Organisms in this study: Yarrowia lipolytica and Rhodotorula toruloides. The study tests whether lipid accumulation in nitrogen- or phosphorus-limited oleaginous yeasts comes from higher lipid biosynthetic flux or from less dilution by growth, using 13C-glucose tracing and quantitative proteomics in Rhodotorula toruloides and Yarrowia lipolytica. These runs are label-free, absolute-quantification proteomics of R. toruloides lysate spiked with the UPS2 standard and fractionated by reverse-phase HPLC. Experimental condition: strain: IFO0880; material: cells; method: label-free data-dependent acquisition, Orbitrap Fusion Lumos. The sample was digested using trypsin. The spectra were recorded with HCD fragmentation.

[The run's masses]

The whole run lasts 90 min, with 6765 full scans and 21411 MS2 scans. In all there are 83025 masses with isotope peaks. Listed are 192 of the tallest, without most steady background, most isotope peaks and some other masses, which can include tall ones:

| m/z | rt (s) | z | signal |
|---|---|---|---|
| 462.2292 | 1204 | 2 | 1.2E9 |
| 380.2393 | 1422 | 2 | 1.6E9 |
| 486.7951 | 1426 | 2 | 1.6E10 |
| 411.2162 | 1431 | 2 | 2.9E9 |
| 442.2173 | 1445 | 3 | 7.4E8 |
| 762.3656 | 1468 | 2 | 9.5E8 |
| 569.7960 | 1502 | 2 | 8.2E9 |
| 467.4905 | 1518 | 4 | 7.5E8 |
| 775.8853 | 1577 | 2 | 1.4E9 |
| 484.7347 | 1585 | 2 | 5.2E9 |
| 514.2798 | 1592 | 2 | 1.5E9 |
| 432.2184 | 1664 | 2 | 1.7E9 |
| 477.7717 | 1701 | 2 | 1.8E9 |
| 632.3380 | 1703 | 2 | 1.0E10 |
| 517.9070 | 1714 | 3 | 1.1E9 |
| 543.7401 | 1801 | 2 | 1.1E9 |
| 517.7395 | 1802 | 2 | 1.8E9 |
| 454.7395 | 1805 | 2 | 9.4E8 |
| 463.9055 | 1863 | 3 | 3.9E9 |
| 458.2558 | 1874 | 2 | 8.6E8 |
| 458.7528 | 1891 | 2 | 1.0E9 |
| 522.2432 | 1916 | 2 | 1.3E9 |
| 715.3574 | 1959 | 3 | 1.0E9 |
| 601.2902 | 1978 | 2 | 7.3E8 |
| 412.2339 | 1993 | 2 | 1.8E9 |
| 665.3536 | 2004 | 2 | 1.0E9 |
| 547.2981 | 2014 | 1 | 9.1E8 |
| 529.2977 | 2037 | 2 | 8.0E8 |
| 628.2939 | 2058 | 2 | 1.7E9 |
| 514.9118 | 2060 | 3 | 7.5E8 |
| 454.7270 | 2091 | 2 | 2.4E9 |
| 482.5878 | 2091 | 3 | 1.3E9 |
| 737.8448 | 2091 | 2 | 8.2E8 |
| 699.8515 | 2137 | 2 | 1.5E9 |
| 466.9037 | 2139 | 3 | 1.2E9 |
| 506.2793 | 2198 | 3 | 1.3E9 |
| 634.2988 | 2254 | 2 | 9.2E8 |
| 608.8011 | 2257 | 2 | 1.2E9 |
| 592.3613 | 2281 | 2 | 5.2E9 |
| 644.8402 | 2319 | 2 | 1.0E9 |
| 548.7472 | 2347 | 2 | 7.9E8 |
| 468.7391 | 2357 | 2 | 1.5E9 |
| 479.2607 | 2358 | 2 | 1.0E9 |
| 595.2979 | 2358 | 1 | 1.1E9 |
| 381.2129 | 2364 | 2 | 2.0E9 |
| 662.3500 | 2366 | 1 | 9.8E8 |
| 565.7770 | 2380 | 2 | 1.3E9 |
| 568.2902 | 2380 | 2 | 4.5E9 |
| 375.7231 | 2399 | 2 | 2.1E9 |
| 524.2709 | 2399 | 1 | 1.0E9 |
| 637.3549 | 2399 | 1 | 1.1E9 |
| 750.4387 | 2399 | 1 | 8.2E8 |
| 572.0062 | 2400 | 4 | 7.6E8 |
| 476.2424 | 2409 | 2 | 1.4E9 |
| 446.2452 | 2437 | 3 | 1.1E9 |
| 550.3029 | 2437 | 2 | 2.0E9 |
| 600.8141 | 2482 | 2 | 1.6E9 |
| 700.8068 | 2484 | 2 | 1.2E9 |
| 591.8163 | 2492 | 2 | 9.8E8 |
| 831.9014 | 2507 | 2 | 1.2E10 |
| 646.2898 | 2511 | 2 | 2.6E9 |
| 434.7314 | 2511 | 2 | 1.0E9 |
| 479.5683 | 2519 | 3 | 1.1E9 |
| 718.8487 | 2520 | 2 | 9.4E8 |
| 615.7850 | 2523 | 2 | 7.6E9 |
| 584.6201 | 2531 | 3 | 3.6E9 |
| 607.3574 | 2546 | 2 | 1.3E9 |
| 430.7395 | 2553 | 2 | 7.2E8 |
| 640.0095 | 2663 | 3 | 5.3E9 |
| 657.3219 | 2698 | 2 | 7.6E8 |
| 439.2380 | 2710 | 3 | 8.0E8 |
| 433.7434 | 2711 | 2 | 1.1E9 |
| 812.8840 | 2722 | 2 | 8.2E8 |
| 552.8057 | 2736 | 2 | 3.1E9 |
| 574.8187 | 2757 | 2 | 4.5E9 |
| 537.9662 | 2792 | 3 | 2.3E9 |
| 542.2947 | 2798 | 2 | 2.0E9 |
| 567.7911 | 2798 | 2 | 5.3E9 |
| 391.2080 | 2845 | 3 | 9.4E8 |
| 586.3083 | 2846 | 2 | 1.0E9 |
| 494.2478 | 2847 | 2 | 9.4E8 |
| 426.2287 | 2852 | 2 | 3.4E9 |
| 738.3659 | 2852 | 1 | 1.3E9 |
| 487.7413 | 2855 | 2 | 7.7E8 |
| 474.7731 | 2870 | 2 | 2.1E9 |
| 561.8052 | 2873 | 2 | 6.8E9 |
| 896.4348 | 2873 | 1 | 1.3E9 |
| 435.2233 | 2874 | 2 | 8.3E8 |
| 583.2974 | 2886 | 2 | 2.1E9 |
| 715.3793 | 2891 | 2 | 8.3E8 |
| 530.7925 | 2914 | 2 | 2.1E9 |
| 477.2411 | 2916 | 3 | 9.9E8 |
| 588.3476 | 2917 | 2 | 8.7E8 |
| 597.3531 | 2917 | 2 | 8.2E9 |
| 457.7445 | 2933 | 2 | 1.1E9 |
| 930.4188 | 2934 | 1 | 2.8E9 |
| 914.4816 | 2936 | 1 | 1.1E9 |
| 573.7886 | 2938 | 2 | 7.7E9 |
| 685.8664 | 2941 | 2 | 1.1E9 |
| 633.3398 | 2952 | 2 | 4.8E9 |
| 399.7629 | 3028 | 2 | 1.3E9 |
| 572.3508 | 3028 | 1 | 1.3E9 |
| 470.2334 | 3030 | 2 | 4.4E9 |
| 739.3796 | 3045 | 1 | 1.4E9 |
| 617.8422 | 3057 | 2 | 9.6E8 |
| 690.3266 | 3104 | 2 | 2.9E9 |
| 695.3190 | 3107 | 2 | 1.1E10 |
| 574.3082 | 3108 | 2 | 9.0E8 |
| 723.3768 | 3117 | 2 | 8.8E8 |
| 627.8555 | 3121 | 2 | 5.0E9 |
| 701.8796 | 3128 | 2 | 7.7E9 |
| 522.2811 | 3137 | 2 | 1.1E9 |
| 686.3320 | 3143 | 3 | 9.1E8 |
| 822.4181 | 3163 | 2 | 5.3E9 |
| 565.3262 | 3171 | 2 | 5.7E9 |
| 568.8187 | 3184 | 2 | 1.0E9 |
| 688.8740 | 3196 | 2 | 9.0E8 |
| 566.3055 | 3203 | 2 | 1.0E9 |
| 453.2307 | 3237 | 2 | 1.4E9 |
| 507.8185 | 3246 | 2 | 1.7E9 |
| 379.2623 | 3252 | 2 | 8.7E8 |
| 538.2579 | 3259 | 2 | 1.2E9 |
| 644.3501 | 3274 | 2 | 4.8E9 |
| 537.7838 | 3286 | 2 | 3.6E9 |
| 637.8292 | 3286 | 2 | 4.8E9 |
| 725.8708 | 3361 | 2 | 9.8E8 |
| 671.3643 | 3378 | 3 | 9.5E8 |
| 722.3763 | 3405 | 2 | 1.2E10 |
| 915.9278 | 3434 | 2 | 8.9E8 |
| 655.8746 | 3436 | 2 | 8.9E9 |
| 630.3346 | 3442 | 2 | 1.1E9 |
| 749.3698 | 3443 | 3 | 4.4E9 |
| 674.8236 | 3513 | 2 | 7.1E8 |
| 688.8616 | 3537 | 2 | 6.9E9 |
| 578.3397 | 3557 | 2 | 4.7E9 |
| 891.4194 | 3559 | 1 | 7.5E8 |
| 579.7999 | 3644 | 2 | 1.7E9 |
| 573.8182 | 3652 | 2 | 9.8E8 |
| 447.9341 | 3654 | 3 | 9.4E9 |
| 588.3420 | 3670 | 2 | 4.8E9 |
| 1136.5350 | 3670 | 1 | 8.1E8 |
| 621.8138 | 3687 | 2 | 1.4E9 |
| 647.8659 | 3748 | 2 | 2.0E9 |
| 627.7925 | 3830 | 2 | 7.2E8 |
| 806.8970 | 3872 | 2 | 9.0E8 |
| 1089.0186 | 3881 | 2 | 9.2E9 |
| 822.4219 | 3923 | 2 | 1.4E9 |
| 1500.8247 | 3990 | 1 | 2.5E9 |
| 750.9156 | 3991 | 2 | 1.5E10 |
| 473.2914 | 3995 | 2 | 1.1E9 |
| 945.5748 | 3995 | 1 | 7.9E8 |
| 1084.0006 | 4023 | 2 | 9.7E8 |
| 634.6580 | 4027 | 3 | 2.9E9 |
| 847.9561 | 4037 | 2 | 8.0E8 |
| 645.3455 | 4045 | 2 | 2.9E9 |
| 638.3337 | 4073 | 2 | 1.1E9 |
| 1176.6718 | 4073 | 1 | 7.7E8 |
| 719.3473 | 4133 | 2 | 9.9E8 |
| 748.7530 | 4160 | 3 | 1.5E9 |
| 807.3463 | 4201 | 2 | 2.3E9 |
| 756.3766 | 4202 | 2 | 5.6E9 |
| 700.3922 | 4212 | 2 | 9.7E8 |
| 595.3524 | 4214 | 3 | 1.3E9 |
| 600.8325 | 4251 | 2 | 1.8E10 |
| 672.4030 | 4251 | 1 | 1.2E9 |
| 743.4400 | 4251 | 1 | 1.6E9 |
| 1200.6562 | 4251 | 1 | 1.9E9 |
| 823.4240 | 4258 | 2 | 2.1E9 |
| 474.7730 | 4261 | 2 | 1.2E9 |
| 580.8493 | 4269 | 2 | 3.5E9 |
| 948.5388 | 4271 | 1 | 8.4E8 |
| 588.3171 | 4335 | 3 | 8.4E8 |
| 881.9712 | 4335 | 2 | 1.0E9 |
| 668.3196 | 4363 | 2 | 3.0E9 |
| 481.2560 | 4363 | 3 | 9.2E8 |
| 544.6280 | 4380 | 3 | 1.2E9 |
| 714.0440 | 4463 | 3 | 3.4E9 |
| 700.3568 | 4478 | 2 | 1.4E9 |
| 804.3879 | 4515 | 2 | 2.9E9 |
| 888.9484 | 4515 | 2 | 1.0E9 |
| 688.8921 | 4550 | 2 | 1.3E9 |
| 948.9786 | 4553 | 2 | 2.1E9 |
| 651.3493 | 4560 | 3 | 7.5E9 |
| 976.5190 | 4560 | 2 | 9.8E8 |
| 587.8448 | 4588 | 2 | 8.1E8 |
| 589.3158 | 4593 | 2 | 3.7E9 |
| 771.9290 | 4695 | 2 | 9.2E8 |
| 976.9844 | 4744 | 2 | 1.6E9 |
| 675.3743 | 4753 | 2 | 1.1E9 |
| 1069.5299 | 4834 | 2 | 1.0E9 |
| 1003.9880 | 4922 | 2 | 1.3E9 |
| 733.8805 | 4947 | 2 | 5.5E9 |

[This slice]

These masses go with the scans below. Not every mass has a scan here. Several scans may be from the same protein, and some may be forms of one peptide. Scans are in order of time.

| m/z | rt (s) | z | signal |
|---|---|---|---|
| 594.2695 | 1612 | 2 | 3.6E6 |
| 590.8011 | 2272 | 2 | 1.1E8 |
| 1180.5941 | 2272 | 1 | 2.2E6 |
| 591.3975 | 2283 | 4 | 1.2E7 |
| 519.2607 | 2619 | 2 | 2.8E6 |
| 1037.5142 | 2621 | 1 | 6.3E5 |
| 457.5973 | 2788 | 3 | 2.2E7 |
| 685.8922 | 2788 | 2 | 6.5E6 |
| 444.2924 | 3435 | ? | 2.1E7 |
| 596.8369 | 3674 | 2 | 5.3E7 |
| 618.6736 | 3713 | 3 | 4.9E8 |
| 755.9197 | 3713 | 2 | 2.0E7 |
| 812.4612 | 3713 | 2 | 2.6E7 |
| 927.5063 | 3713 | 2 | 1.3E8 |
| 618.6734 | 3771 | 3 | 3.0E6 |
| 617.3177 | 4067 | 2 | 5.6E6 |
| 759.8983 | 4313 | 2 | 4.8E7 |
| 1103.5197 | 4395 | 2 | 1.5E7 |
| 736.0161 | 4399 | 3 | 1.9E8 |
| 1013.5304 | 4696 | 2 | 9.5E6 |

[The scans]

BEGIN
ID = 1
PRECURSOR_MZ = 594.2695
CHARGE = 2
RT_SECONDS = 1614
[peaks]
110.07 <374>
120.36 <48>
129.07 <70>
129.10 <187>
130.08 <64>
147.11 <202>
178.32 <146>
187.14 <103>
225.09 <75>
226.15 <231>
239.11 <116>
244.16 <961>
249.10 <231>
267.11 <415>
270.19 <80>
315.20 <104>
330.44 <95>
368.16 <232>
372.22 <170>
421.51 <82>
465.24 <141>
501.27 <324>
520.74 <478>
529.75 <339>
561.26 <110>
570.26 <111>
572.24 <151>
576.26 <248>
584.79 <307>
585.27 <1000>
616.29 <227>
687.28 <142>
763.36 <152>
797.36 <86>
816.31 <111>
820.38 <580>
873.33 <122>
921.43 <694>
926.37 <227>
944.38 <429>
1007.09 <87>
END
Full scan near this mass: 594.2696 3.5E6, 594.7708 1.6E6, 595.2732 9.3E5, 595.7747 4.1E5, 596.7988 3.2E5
Peak identities: 110.07 (immonium H), 129.07 (int. GA), 129.10 (y1-H2O), 130.08 (y1-NH3), 147.11 (y1), 226.15 (y2-H2O), 239.11 (a2), 244.16 (y2), 249.10 (b2-H2O), 267.11 (b2), 315.20 (y3), 368.16 (b3), 372.22 (y4), 501.27 (y5), 520.74 (y10-H2O^2), 529.75 (y10^2), 572.24 (b5), 585.27 (parent-H2O^2), 616.29 (y6), 687.28 (b6), 763.36 (y7), 816.31 (b7), 820.38 (y8), 873.33 (b8), 921.43 (y9), 926.37 (b9-H2O), 944.38 (b9)
What it could be: {"[+42.0106]-SHTGFDEGAPK": "almost certain"}

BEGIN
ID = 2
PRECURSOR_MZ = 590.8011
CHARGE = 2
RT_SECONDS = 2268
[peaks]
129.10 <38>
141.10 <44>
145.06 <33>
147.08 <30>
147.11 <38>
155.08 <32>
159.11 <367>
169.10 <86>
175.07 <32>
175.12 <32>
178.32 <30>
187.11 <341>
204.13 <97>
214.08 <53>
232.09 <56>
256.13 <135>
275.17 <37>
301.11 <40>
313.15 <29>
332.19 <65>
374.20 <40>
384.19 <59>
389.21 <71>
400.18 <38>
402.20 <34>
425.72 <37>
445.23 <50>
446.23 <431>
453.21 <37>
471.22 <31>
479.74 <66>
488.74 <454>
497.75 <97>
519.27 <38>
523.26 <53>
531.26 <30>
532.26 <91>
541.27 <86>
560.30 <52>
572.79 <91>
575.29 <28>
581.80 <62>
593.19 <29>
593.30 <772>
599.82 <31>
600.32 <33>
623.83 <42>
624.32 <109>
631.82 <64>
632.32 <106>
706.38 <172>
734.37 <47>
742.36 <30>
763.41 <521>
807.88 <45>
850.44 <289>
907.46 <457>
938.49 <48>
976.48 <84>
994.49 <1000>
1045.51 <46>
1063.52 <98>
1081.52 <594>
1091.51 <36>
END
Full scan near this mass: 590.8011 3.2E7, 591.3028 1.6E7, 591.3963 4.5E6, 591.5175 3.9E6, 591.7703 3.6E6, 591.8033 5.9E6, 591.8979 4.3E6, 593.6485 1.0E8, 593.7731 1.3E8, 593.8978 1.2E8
Peak identities: 129.10 (y1-H2O), 145.06 (int. SG), 147.08 (int. SS-CO), 147.11 (y1), 159.11 (a2), 169.10 (b2-H2O), 175.07 (int. SS), 187.11 (b2), 204.13 (y2), 214.08 (int. SSG-H2O), 232.09 (int. SSG), 256.13 (b3-H2O), 275.17 (y3), 313.15 (b4-H2O), 332.19 (y4), 389.21 (y5), 400.18 (b5-H2O), 425.72 (y10^2), 445.23 (y11-H2O^2), 446.23 (y6), 488.74 (y12-H2O^2), 497.75 (y12^2), 532.26 (y13-H2O^2), 541.27 (y13^2), 581.80 (parent-H2O^2), 593.30 (y7), 706.38 (y8), 763.41 (y9), 850.44 (y10), 907.46 (y11), 976.48 (y12-H2O), 994.49 (y12), 1063.52 (y13-H2O), 1081.52 (y13)
What it could be: {"VSSGSGLFGGGAGK": "almost certain"}

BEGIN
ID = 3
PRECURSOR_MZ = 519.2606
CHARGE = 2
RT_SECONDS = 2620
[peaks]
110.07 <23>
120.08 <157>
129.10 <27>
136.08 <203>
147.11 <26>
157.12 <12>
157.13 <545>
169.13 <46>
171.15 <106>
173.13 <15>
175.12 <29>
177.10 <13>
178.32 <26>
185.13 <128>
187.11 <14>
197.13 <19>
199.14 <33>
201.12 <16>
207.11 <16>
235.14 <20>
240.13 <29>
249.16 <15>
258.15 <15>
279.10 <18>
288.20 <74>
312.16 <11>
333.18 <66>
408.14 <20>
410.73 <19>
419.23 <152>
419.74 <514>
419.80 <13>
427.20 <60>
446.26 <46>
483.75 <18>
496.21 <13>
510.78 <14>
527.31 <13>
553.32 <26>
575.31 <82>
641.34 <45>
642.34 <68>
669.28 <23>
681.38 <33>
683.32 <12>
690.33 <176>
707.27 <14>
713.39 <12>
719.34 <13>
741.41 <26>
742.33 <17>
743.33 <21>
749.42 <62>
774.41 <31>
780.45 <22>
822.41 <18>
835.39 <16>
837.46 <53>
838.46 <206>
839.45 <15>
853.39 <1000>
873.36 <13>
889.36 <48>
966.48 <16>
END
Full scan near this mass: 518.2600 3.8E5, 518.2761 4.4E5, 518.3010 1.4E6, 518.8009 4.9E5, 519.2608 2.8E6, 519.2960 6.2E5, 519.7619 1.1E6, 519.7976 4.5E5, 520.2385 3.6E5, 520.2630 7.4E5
Peak identities: 129.10 (y1-H2O), 136.08 (immonium Y), 147.11 (y1), 157.13 (a2), 185.13 (b2), 258.15 (y2-H2O), 279.10 (int. YD), 333.18 (y3), 408.14 (int. YDE), 427.20 (y7^2), 446.26 (y4), 483.75 (y8^2), 575.31 (y5), 690.33 (y6), 835.39 (y7-H2O), 853.39 (y7), 966.48 (y8)
What it could be: {"AIYDELGEK": "almost certain"}

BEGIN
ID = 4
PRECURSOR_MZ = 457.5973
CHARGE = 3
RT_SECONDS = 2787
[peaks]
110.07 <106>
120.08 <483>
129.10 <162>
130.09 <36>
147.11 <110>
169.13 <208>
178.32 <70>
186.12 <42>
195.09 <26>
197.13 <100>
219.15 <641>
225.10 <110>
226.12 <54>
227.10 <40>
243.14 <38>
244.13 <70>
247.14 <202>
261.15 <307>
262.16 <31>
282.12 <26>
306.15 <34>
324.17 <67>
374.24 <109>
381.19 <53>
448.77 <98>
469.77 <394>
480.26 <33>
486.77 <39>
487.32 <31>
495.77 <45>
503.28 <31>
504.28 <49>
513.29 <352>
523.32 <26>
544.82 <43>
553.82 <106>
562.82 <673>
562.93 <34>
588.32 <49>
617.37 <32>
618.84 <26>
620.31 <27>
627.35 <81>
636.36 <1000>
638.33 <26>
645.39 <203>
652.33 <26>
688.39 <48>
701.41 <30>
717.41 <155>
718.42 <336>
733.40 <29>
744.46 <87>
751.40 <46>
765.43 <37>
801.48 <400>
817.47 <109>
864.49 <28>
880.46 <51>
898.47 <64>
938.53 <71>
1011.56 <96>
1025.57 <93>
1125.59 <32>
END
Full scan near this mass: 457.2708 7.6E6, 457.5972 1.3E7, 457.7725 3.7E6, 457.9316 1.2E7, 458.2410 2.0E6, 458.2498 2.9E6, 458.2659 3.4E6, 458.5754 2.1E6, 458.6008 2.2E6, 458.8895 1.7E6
Peak identities: 110.07 (immonium H), 120.08 (immonium F), 129.10 (y1-H2O), 130.09 (y1-NH3), 147.11 (y1), 195.09 (int. HG), 219.15 (a2), 225.10 (int. SH), 243.14 (y2-H2O), 244.13 (y2-NH3), 247.14 (b2), 261.15 (y2), 282.12 (int. SHG), 306.15 (int. VSH-H2O), 324.17 (int. VSH), 374.24 (y3), 381.19 (int. VSHG), 469.77 (y9^2), 487.32 (y4), 504.28 (y10-H2O^2), 513.29 (y10^2), 553.82 (y11-H2O^2), 562.82 (y11^2), 627.35 (y12-H2O^2), 636.36 (y12^2), 645.39 (y6), 744.46 (y7), 801.48 (y8), 938.53 (y9), 1025.57 (y10)
What it could be: {"VFVSHGVGTLINK": "almost certain"}

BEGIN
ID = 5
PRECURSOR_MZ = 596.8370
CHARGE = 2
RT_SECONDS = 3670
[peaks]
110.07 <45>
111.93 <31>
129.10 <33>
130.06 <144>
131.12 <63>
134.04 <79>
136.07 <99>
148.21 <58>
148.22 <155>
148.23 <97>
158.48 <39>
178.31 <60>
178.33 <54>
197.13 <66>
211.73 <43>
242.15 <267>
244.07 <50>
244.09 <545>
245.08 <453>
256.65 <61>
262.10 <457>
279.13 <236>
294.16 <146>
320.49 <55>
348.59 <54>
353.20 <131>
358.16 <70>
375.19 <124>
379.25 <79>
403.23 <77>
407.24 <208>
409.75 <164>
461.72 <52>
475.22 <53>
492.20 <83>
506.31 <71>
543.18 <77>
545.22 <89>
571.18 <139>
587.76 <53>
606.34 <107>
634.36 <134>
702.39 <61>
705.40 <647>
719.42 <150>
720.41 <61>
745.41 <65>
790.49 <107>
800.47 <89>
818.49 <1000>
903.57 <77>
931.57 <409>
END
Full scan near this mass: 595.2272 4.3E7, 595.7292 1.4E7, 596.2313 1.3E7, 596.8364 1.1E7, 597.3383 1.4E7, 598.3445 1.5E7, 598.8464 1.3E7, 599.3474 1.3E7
Peak identities: 110.07 (immonium H), 129.10 (a2), 134.04 (y1), 242.15 (int. LQ), 244.09 (y2-H2O), 245.08 (y2-NH3), 262.10 (y2), 294.16 (b3), 353.20 (b7^2), 358.16 (y3-NH3), 375.19 (y3), 379.25 (a4), 407.24 (b4), 409.75 (b8^2), 506.31 (b5), 634.36 (b6), 705.40 (b7), 790.49 (a8), 800.47 (b8-H2O), 818.49 (b8), 903.57 (a9), 931.57 (b9)
What it could be: {"VGHIVQALLQD": "almost certain"}

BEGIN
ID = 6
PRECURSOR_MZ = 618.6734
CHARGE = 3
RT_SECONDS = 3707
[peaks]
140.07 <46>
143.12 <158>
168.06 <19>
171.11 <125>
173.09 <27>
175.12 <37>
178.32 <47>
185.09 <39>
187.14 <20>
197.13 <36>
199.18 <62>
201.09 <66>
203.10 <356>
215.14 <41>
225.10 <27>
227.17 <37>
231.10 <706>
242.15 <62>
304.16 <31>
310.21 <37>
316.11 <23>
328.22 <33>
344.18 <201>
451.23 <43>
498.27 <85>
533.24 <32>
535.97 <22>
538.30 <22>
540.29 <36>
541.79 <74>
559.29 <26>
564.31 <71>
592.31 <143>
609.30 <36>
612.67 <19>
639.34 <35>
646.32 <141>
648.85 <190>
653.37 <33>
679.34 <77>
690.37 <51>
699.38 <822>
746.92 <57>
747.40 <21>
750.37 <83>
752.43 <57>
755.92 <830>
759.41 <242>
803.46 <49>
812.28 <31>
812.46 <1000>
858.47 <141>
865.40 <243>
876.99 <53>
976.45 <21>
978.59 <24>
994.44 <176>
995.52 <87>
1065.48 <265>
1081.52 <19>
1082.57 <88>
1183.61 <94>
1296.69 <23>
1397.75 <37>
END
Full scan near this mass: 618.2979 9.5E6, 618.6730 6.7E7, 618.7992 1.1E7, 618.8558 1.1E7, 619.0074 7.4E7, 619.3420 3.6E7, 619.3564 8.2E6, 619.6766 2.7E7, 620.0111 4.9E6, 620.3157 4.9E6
Peak identities: 175.12 (y1), 187.14 (int. IT-CO), 197.13 (int. IT-H2O), 199.18 (int. II-CO), 203.10 (a2), 215.14 (int. IT), 225.10 (int. SH), 227.17 (int. II), 231.10 (b2), 310.21 (int. IIT-H2O), 328.22 (int. IIT), 344.18 (b3), 498.27 (y8^2), 540.29 (b5-H2O), 541.79 (y9^2), 559.29 (y4), 592.31 (y10^2), 612.67 (parent-H2O^3), 646.32 (y5), 648.85 (y11^2), 690.37 (y12-H2O^2), 699.38 (y12^2), 746.92 (y13-H2O^2), 747.40 (y13-NH3^2), 755.92 (y13^2), 759.41 (y6), 803.46 (y14-H2O^2), 812.46 (y14^2), 858.47 (y7), 876.99 (y15^2), 995.52 (y8), 1082.57 (y9), 1183.61 (y10), 1296.69 (y11), 1397.75 (y12)
What it could be: {"TEIITLTSHVLSQQQR": "almost certain"}
Looks chimeric with: GLAEDADLFER (2+, m/z 618.30): 171.11 (b2), 242.15 (b3), 304.16 (y2), 451.23 (y3), 564.31 (y4), 679.34 (y5), 750.37 (y6), 865.40 (y7), 994.44 (y8), 1065.48 (y9)

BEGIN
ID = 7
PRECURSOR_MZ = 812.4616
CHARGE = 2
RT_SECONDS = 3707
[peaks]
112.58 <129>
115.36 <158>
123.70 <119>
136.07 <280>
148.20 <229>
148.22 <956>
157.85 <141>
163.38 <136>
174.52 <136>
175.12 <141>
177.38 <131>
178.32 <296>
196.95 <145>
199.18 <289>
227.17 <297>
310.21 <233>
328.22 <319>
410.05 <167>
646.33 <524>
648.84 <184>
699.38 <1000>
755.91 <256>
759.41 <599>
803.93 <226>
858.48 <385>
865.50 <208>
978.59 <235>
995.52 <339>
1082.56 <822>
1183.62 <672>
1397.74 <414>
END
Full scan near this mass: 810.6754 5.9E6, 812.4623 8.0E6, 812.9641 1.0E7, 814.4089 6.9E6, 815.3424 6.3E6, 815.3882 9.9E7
Compared with scan 6, the neutral mass is about 230.09 Da lighter. The two peak together, so the shorter may have broken off the longer in the ion source. Recurring here: that scan's y7, y8, y9, y10, y11^2, y12, y12^2 and y13^2.
Peak identities: 175.12 (y1), 199.18 (a2), 227.17 (b2), 310.21 (b3-H2O), 328.22 (b3), 646.33 (y5), 648.84 (y11^2), 699.38 (y12^2), 755.91 (y13^2), 759.41 (y6), 803.93 (parent-NH3^2), 858.48 (y7), 865.50 (b8), 978.59 (b9), 995.52 (y8), 1082.56 (y9), 1183.62 (y10), 1397.74 (y12)
What it could be: {"IITLTSHVLSQQQR": "almost certain"}

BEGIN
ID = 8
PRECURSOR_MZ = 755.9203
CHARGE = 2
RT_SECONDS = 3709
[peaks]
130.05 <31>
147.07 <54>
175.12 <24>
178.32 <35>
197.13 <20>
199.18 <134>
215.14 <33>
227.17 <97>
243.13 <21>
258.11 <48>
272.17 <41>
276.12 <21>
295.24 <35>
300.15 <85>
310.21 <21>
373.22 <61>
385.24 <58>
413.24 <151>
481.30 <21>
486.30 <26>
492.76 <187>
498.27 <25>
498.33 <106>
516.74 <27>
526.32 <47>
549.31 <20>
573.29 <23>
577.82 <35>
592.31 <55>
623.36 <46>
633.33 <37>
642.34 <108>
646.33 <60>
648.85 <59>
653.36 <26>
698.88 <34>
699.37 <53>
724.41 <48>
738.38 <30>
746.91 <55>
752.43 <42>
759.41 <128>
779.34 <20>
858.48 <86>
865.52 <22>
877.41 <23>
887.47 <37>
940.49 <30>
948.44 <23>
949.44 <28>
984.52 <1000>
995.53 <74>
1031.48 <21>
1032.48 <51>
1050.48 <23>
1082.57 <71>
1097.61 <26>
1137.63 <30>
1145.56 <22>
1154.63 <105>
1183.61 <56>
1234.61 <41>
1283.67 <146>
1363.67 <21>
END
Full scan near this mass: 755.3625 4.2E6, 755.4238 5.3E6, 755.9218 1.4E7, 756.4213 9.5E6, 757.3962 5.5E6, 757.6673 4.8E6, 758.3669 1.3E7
Compared with scan 7, the neutral mass is about 113.08 Da lighter. The two peak together, so the shorter may have broken off the longer in the ion source. Recurring here: that scan's y5, y6, y7, y8, y9, y10, y11^2 and y12^2. Shifted by that mass: scan 7's b3 to 215.14 (b2 here), b8 to 752.43 (b7 here), b9 to 865.52 (b8 here).
Peak identities: 175.12 (y1), 197.13 (b2-H2O), 215.14 (b2), 310.21 (b3-H2O), 498.27 (y8^2), 592.31 (y10^2), 646.33 (y5), 648.85 (y11^2), 653.36 (b6), 699.37 (y12^2), 746.91 (parent-H2O^2), 752.43 (b7), 759.41 (y6), 858.48 (y7), 865.52 (b8), 995.53 (y8), 1082.57 (y9), 1183.61 (y10)
What it could be: {"ITLTSHVLSQQQR": "almost certain"}
Looks chimeric with: LLEGLPYTHITPR (2+, m/z 755.42): 227.17 (b2), 373.22 (y3), 413.24 (b4), 486.30 (y4), 526.32 (b5), 623.36 (y5), 724.41 (y6), 887.47 (y7), 984.52 (y8), 1097.61 (y9), 1137.63 (b10), 1154.63 (y10), 1283.67 (y11)

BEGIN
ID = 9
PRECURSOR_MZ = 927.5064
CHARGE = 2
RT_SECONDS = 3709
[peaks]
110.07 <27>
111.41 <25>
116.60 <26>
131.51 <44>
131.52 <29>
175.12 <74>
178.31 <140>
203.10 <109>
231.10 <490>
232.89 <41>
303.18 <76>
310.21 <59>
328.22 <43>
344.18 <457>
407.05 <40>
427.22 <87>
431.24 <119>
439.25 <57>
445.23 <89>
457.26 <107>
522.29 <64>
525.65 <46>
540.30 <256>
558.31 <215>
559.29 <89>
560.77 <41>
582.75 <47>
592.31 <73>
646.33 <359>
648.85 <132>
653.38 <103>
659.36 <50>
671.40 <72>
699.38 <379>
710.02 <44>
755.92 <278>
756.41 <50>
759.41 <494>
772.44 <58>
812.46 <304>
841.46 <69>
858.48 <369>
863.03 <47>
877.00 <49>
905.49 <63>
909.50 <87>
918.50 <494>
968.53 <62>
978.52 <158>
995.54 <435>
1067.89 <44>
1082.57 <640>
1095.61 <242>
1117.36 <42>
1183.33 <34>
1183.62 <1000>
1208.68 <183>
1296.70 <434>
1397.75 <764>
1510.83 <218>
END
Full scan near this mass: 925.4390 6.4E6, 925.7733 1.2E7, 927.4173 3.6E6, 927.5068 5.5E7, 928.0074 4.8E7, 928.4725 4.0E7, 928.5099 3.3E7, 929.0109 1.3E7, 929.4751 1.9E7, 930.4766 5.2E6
Same neutral mass as scan 6, in a different charge state and at about the same time. Recurring here: that scan's y10, y10^2, y11, y11^2, y12, y12^2, y13^2 and y14^2.
Peak identities: 110.07 (immonium H), 175.12 (y1), 203.10 (a2), 231.10 (b2), 303.18 (y2), 310.21 (int. IIT-H2O), 328.22 (int. IIT), 344.18 (b3), 431.24 (y3), 439.25 (b4-H2O), 457.26 (b4), 540.30 (b5-H2O), 558.31 (b5), 559.29 (y4), 592.31 (y10^2), 646.33 (y5), 648.85 (y11^2), 653.38 (b6-H2O), 671.40 (b6), 699.38 (y12^2), 755.92 (y13^2), 759.41 (y6), 772.44 (b7), 812.46 (y14^2), 841.46 (b8-H2O), 858.48 (y7), 918.50 (parent-H2O^2), 978.52 (b9-H2O), 995.54 (y8), 1082.57 (y9), 1095.61 (b10), 1183.62 (y10), 1208.68 (b11), 1296.70 (y11), 1397.75 (y12), 1510.83 (y13)
What it could be: {"TEIITLTSHVLSQQQR": "almost certain"}

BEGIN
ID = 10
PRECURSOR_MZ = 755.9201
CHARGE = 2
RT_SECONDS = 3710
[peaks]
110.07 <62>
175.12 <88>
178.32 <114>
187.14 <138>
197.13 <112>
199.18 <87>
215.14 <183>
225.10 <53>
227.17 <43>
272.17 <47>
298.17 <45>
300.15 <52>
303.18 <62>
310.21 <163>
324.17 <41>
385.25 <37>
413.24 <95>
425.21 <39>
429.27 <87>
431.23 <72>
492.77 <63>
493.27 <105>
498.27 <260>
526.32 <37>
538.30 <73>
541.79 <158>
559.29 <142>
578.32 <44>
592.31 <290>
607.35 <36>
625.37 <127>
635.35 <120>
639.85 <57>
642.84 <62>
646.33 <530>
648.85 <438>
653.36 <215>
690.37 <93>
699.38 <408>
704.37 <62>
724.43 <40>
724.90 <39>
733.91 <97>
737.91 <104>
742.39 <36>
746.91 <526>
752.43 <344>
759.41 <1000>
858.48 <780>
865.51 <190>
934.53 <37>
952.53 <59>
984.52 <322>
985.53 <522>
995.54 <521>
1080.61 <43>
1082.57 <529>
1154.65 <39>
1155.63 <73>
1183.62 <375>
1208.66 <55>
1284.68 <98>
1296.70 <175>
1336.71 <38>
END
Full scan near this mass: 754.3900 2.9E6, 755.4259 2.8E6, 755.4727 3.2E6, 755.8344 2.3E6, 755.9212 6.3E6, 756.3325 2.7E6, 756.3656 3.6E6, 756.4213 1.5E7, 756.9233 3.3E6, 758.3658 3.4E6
Same precursor as scan 8 and at about the same time. Shared peaks include that scan's y7, y8, y8^2, y9, y10, y10^2, y11^2 and y12^2.
Peak identities: 110.07 (immonium H), 175.12 (y1), 187.14 (a2), 197.13 (b2-H2O), 215.14 (b2), 225.10 (int. SH), 303.18 (y2), 310.21 (b3-H2O), 324.17 (int. SHV), 425.21 (int. TSHV), 429.27 (b4), 431.23 (y3), 498.27 (y8^2), 541.79 (y9^2), 559.29 (y4), 592.31 (y10^2), 625.37 (a6), 635.35 (b6-H2O), 639.85 (y11-H2O^2), 646.33 (y5), 648.85 (y11^2), 653.36 (b6), 690.37 (y12-H2O^2), 699.38 (y12^2), 742.39 (y6-NH3), 746.91 (parent-H2O^2), 752.43 (b7), 759.41 (y6), 858.48 (y7), 865.51 (b8), 934.53 (b9-H2O), 952.53 (b9), 995.54 (y8), 1080.61 (b10), 1082.57 (y9), 1183.62 (y10), 1208.66 (b11), 1296.70 (y11), 1336.71 (b12)
What it could be: {"ITLTSHVLSQQQR": "almost certain"}

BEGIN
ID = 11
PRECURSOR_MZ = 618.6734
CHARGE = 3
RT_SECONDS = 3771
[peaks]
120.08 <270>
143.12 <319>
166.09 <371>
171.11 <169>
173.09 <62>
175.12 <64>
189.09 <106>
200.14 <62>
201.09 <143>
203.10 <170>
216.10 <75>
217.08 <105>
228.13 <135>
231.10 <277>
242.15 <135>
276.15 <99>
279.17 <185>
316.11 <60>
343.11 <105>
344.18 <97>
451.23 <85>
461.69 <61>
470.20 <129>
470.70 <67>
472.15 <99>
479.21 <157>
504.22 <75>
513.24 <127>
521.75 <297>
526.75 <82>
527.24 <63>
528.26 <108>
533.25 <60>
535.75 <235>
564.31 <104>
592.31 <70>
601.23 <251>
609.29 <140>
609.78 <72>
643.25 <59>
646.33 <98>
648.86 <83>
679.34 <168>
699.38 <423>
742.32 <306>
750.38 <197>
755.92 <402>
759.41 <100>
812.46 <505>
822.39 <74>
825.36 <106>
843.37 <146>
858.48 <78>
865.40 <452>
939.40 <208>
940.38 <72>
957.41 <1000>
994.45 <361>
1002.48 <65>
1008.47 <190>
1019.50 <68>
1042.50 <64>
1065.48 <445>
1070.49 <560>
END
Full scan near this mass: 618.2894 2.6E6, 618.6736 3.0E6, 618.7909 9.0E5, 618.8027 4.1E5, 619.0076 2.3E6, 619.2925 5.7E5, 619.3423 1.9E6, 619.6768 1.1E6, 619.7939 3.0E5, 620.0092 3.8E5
Same precursor as scan 6. The peaks in common include scan 6's y5, y6, y7, y10^2, y11^2, y12^2, y13^2 and y14^2.
Peak identities: 175.12 (y1), 203.10 (a2), 231.10 (b2), 344.18 (b3), 592.31 (y10^2), 646.33 (y5), 648.86 (y11^2), 699.38 (y12^2), 755.92 (y13^2), 759.41 (y6), 812.46 (y14^2), 858.48 (y7)
What it could be: {"TEIITLTSHVLSQQQR": "almost certain"}

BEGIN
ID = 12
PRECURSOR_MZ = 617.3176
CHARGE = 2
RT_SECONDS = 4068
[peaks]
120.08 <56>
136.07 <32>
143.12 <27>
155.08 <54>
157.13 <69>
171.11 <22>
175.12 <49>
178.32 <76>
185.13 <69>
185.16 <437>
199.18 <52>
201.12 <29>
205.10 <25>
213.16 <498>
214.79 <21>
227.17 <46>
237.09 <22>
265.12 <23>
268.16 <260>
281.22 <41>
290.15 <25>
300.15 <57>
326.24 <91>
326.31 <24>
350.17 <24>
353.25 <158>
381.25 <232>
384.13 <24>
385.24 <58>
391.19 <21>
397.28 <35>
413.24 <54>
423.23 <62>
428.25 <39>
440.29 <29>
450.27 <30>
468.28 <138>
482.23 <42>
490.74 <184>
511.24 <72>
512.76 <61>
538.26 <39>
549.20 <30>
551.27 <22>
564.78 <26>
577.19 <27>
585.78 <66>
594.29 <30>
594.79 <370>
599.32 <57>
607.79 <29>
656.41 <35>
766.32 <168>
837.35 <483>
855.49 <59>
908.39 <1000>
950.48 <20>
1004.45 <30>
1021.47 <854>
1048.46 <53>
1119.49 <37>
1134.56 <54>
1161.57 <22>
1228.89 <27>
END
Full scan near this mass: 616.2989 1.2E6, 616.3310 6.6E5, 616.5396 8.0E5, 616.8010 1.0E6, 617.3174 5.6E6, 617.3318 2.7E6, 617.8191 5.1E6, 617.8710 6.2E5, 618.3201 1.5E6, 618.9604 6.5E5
Peak identities: 120.08 (immonium F), 157.13 (int. IA-CO), 175.12 (y1), 185.13 (int. IA), 185.16 (a2), 199.18 (int. LI-CO), 213.16 (b2), 227.17 (int. LI), 326.24 (b3), 397.28 (b4), 423.23 (y3), 511.24 (y8^2), 538.26 (y4), 766.32 (y5), 837.35 (y6), 908.39 (y7), 1004.45 (y8-NH3), 1021.47 (y8), 1134.56 (y9)
What it could be: {"VLIAAC[+125.0477]DTFR": "almost certain"}

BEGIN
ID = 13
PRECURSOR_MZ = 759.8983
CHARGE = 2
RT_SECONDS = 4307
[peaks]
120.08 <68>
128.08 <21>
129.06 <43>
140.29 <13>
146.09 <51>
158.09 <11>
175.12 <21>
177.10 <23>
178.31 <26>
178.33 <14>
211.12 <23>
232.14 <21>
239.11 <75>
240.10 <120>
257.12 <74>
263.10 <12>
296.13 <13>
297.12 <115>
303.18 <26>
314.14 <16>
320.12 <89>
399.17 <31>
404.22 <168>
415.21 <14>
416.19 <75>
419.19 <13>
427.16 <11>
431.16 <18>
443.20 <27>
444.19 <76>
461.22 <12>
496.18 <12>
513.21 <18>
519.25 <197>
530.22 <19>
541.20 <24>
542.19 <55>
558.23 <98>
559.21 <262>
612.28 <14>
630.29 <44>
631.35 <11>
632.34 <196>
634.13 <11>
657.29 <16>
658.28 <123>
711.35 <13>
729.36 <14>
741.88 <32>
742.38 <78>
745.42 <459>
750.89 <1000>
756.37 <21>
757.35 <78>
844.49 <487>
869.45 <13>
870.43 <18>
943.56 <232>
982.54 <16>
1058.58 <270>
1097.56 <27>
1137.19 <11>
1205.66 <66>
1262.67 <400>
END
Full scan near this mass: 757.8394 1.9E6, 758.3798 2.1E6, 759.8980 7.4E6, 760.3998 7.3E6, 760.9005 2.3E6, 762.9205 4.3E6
Peak identities: 120.08 (immonium F), 129.06 (int. AG), 158.09 (y1-NH3), 175.12 (y1), 232.14 (y2), 239.11 (b2-H2O), 240.10 (b2-NH3), 257.12 (b2), 263.10 (int. FD), 296.13 (b3-H2O), 297.12 (b3-NH3), 303.18 (y3), 314.14 (b3), 320.12 (int. GFD), 404.22 (y4), 419.19 (int. GFDV), 443.20 (b4-H2O), 444.19 (b4-NH3), 461.22 (b4), 519.25 (y5), 558.23 (b5-H2O), 559.21 (b5-NH3), 632.34 (y6), 657.29 (b6-H2O), 658.28 (b6-NH3), 745.42 (y7), 750.89 (parent-H2O^2), 756.37 (b7-H2O), 757.35 (b7-NH3), 844.49 (y8), 869.45 (b8-H2O), 870.43 (b8-NH3), 943.56 (y9), 982.54 (b9-H2O), 1058.58 (y10), 1097.56 (b10-H2O), 1205.66 (y11), 1262.67 (y12)
What it could be: {"QQGFDVVLIDTAGR": "almost certain"}

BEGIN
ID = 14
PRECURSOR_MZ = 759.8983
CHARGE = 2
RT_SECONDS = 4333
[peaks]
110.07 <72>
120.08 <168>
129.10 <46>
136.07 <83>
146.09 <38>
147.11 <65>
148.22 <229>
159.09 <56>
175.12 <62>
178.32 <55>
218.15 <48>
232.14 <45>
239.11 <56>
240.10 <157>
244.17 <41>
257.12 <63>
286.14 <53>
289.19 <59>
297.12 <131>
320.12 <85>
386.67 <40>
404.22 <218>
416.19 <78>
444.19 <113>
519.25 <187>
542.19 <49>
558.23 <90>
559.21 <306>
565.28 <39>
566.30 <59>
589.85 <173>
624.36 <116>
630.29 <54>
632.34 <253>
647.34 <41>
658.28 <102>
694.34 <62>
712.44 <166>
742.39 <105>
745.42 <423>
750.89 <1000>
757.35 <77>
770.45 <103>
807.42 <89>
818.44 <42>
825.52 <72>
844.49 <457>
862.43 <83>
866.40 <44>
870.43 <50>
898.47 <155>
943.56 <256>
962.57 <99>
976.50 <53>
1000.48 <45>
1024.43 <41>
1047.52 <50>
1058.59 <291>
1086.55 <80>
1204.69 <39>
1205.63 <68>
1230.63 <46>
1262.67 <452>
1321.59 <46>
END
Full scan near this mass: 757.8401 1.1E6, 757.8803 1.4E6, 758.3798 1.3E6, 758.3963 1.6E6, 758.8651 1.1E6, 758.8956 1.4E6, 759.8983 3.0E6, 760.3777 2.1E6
The same precursor as scan 13 and at about the same time. Shared peaks include scan 13's y4, y5, y6, y7, y8, y9, y10 and y12.
Peak identities: 120.08 (immonium F), 175.12 (y1), 232.14 (y2), 239.11 (b2-H2O), 240.10 (b2-NH3), 257.12 (b2), 297.12 (b3-NH3), 320.12 (int. GFD), 404.22 (y4), 444.19 (b4-NH3), 519.25 (y5), 558.23 (b5-H2O), 559.21 (b5-NH3), 632.34 (y6), 658.28 (b6-NH3), 745.42 (y7), 750.89 (parent-H2O^2), 757.35 (b7-NH3), 844.49 (y8), 870.43 (b8-NH3), 943.56 (y9), 1058.59 (y10), 1262.67 (y12)
What it could be: {"QQGFDVVLIDTAGR": "almost certain"}

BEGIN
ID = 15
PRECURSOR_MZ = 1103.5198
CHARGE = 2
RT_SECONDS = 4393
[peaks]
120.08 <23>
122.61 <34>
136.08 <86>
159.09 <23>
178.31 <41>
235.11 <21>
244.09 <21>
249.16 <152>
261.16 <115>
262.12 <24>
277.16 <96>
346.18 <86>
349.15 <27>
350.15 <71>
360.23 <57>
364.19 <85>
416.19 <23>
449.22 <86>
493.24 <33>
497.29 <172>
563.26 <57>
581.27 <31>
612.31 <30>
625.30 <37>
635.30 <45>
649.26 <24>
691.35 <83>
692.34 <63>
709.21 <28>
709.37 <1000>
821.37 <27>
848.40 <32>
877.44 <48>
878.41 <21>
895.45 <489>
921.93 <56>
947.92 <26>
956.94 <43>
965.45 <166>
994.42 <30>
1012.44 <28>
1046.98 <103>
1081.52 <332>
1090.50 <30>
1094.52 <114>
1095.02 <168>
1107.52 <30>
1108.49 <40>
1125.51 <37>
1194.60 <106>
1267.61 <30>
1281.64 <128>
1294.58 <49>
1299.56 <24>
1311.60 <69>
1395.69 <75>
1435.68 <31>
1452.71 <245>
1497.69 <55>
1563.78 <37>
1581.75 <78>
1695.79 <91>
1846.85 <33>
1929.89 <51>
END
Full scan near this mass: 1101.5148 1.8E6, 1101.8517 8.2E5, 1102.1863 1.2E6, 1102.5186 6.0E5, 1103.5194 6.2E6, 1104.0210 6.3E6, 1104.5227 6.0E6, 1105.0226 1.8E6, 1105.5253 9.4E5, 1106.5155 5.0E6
Peak identities: 120.08 (immonium F), 136.08 (immonium Y), 159.09 (immonium W), 235.11 (int. SF), 244.09 (int. NE), 249.16 (a2), 261.16 (y2), 262.12 (int. FN), 277.16 (b2), 346.18 (b3-H2O), 349.15 (int. SFN), 350.15 (int. PDH), 360.23 (y3), 364.19 (b3), 449.22 (int. PDHV), 493.24 (b4-H2O), 497.29 (y4), 563.26 (int. PDHVN), 612.31 (y5), 625.30 (b5), 691.35 (y6-H2O), 692.34 (y6-NH3), 709.37 (y6), 848.40 (y14^2), 877.44 (y7-H2O), 895.45 (y7), 921.93 (y15^2), 956.94 (y16-NH3^2), 965.45 (y16^2), 1012.44 (b9), 1046.98 (y17^2), 1081.52 (y8), 1094.52 (parent-H2O^2), 1095.02 (parent-NH3^2), 1107.52 (b10-H2O), 1108.49 (b10-NH3), 1194.60 (y9), 1281.64 (y10), 1294.58 (b11-NH3), 1311.60 (b11), 1395.69 (y11), 1435.68 (y12-NH3), 1452.71 (y12), 1497.69 (b12), 1581.75 (y13), 1695.79 (y14), 1929.89 (y16)
What it could be: {"IYSFNEGNSLWWPDHVNK": "almost certain"}

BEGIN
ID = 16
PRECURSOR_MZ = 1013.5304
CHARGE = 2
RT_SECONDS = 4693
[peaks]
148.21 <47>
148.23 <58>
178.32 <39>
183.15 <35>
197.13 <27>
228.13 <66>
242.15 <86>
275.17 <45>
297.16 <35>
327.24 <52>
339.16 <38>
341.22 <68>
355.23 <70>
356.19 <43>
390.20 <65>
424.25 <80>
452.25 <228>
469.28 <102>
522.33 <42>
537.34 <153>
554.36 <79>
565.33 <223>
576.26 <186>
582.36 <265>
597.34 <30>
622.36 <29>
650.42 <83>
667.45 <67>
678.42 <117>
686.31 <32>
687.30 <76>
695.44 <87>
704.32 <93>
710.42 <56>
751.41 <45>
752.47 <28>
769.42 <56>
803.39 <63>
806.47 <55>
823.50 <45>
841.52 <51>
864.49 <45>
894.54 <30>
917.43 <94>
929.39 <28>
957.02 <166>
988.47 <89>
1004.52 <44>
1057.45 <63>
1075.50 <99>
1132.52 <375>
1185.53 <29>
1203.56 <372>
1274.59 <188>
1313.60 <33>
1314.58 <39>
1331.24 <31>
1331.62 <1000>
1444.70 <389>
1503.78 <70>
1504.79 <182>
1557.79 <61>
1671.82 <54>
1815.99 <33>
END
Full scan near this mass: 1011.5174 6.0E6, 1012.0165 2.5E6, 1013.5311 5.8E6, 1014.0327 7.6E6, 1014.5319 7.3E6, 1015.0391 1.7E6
Peak identities: 228.13 (int. LN), 242.15 (b3), 275.17 (y2), 327.24 (a4), 341.22 (int. LLN), 355.23 (b4), 390.20 (y3), 452.25 (b5-NH3), 469.28 (b5), 554.36 (a6), 565.33 (b6-NH3), 576.26 (y5), 582.36 (b6), 667.45 (a7), 678.42 (b7-NH3), 686.31 (y6-H2O), 687.30 (y6-NH3), 695.44 (b7), 704.32 (y6), 752.47 (b8), 803.39 (y7), 806.47 (b9-NH3), 823.50 (b9), 894.54 (b10), 917.43 (y8), 988.47 (y9), 1004.52 (parent-H2O^2), 1075.50 (y10), 1132.52 (y11), 1203.56 (y12), 1274.59 (y13), 1313.60 (y14-H2O), 1314.58 (y14-NH3), 1331.62 (y14), 1444.70 (y15), 1557.79 (y16), 1671.82 (y17)
What it could be: {"AGLLNLIGAAGSANVQGEDQK": "almost certain"}

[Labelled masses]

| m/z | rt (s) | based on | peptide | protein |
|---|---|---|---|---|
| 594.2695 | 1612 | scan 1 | [+42.0106]-SHTGFDEGAPK | Fructose-1,6-bisphosphatase (A0A0K3CLG1) |
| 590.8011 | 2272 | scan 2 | VSSGSGLFGGGAGK | P-loop containing nucleoside triphosphate hydrolase protein (A0A2T0AFJ9) |
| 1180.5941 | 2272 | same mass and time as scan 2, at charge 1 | VSSGSGLFGGGAGK | P-loop containing nucleoside triphosphate hydrolase protein (A0A2T0AFJ9) |
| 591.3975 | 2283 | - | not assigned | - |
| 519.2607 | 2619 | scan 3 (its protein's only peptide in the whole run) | AIYDELGEK | RHTO0S01e03444g1_1 (A0A061ADI5) (rests on one peptide) |
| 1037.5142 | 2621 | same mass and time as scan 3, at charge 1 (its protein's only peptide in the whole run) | AIYDELGEK | RHTO0S01e03444g1_1 (A0A061ADI5) (rests on one peptide) |
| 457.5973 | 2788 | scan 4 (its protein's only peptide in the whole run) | VFVSHGVGTLINK | Putative mitochondrion protein (A0A0K3CDL0) (rests on one peptide) |
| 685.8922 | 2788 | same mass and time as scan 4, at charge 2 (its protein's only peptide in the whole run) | VFVSHGVGTLINK | Putative mitochondrion protein (A0A0K3CDL0) (rests on one peptide) |
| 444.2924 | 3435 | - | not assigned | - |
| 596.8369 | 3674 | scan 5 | VGHIVQALLQD | P-loop containing nucleoside triphosphate hydrolase protein (A0A2T0AFJ9) |
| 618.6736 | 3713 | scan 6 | TEIITLTSHVLSQQQR | Fructose-1,6-bisphosphatase (A0A0K3CLG1) |
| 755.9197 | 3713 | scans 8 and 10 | ITLTSHVLSQQQR | Fructose-1,6-bisphosphatase (A0A0K3CLG1) |
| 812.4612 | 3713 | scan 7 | IITLTSHVLSQQQR | Fructose-1,6-bisphosphatase (A0A0K3CLG1) |
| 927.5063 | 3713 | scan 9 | TEIITLTSHVLSQQQR | Fructose-1,6-bisphosphatase (A0A0K3CLG1) |
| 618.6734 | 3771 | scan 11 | TEIITLTSHVLSQQQR | Fructose-1,6-bisphosphatase (A0A0K3CLG1) |
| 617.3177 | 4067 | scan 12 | VLIAAC[+125.0477]DTFR | P-loop containing nucleoside triphosphate hydrolase protein (A0A2T0AFJ9) |
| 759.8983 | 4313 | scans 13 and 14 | QQGFDVVLIDTAGR | P-loop containing nucleoside triphosphate hydrolase protein (A0A2T0AFJ9) |
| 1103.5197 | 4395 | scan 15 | IYSFNEGNSLWWPDHVNK | Fructose-1,6-bisphosphatase (A0A0K3CLG1) |
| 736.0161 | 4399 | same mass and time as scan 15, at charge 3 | IYSFNEGNSLWWPDHVNK | Fructose-1,6-bisphosphatase (A0A0K3CLG1) |
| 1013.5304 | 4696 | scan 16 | AGLLNLIGAAGSANVQGEDQK | Fructose-1,6-bisphosphatase (A0A0K3CLG1) |

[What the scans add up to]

- Scans 1, 6, 7, 8, 9, 10, 11, 15 and 16: 6 peptides of Fructose-1,6-bisphosphatase (FGENESH: predicted gene_7.297, A0A0K3CLG1). These scans cover residues 2-28, 57-77 and 214-231 of its 339 residues.
- Scans 2, 5, 12, 13 and 14: 4 peptides of P-loop containing nucleoside triphosphate hydrolase protein (AAT19DRAFT_12209, A0A2T0AFJ9). These scans cover residues 425-438, 512-521, 575-588 and 703-713 of its 713 residues.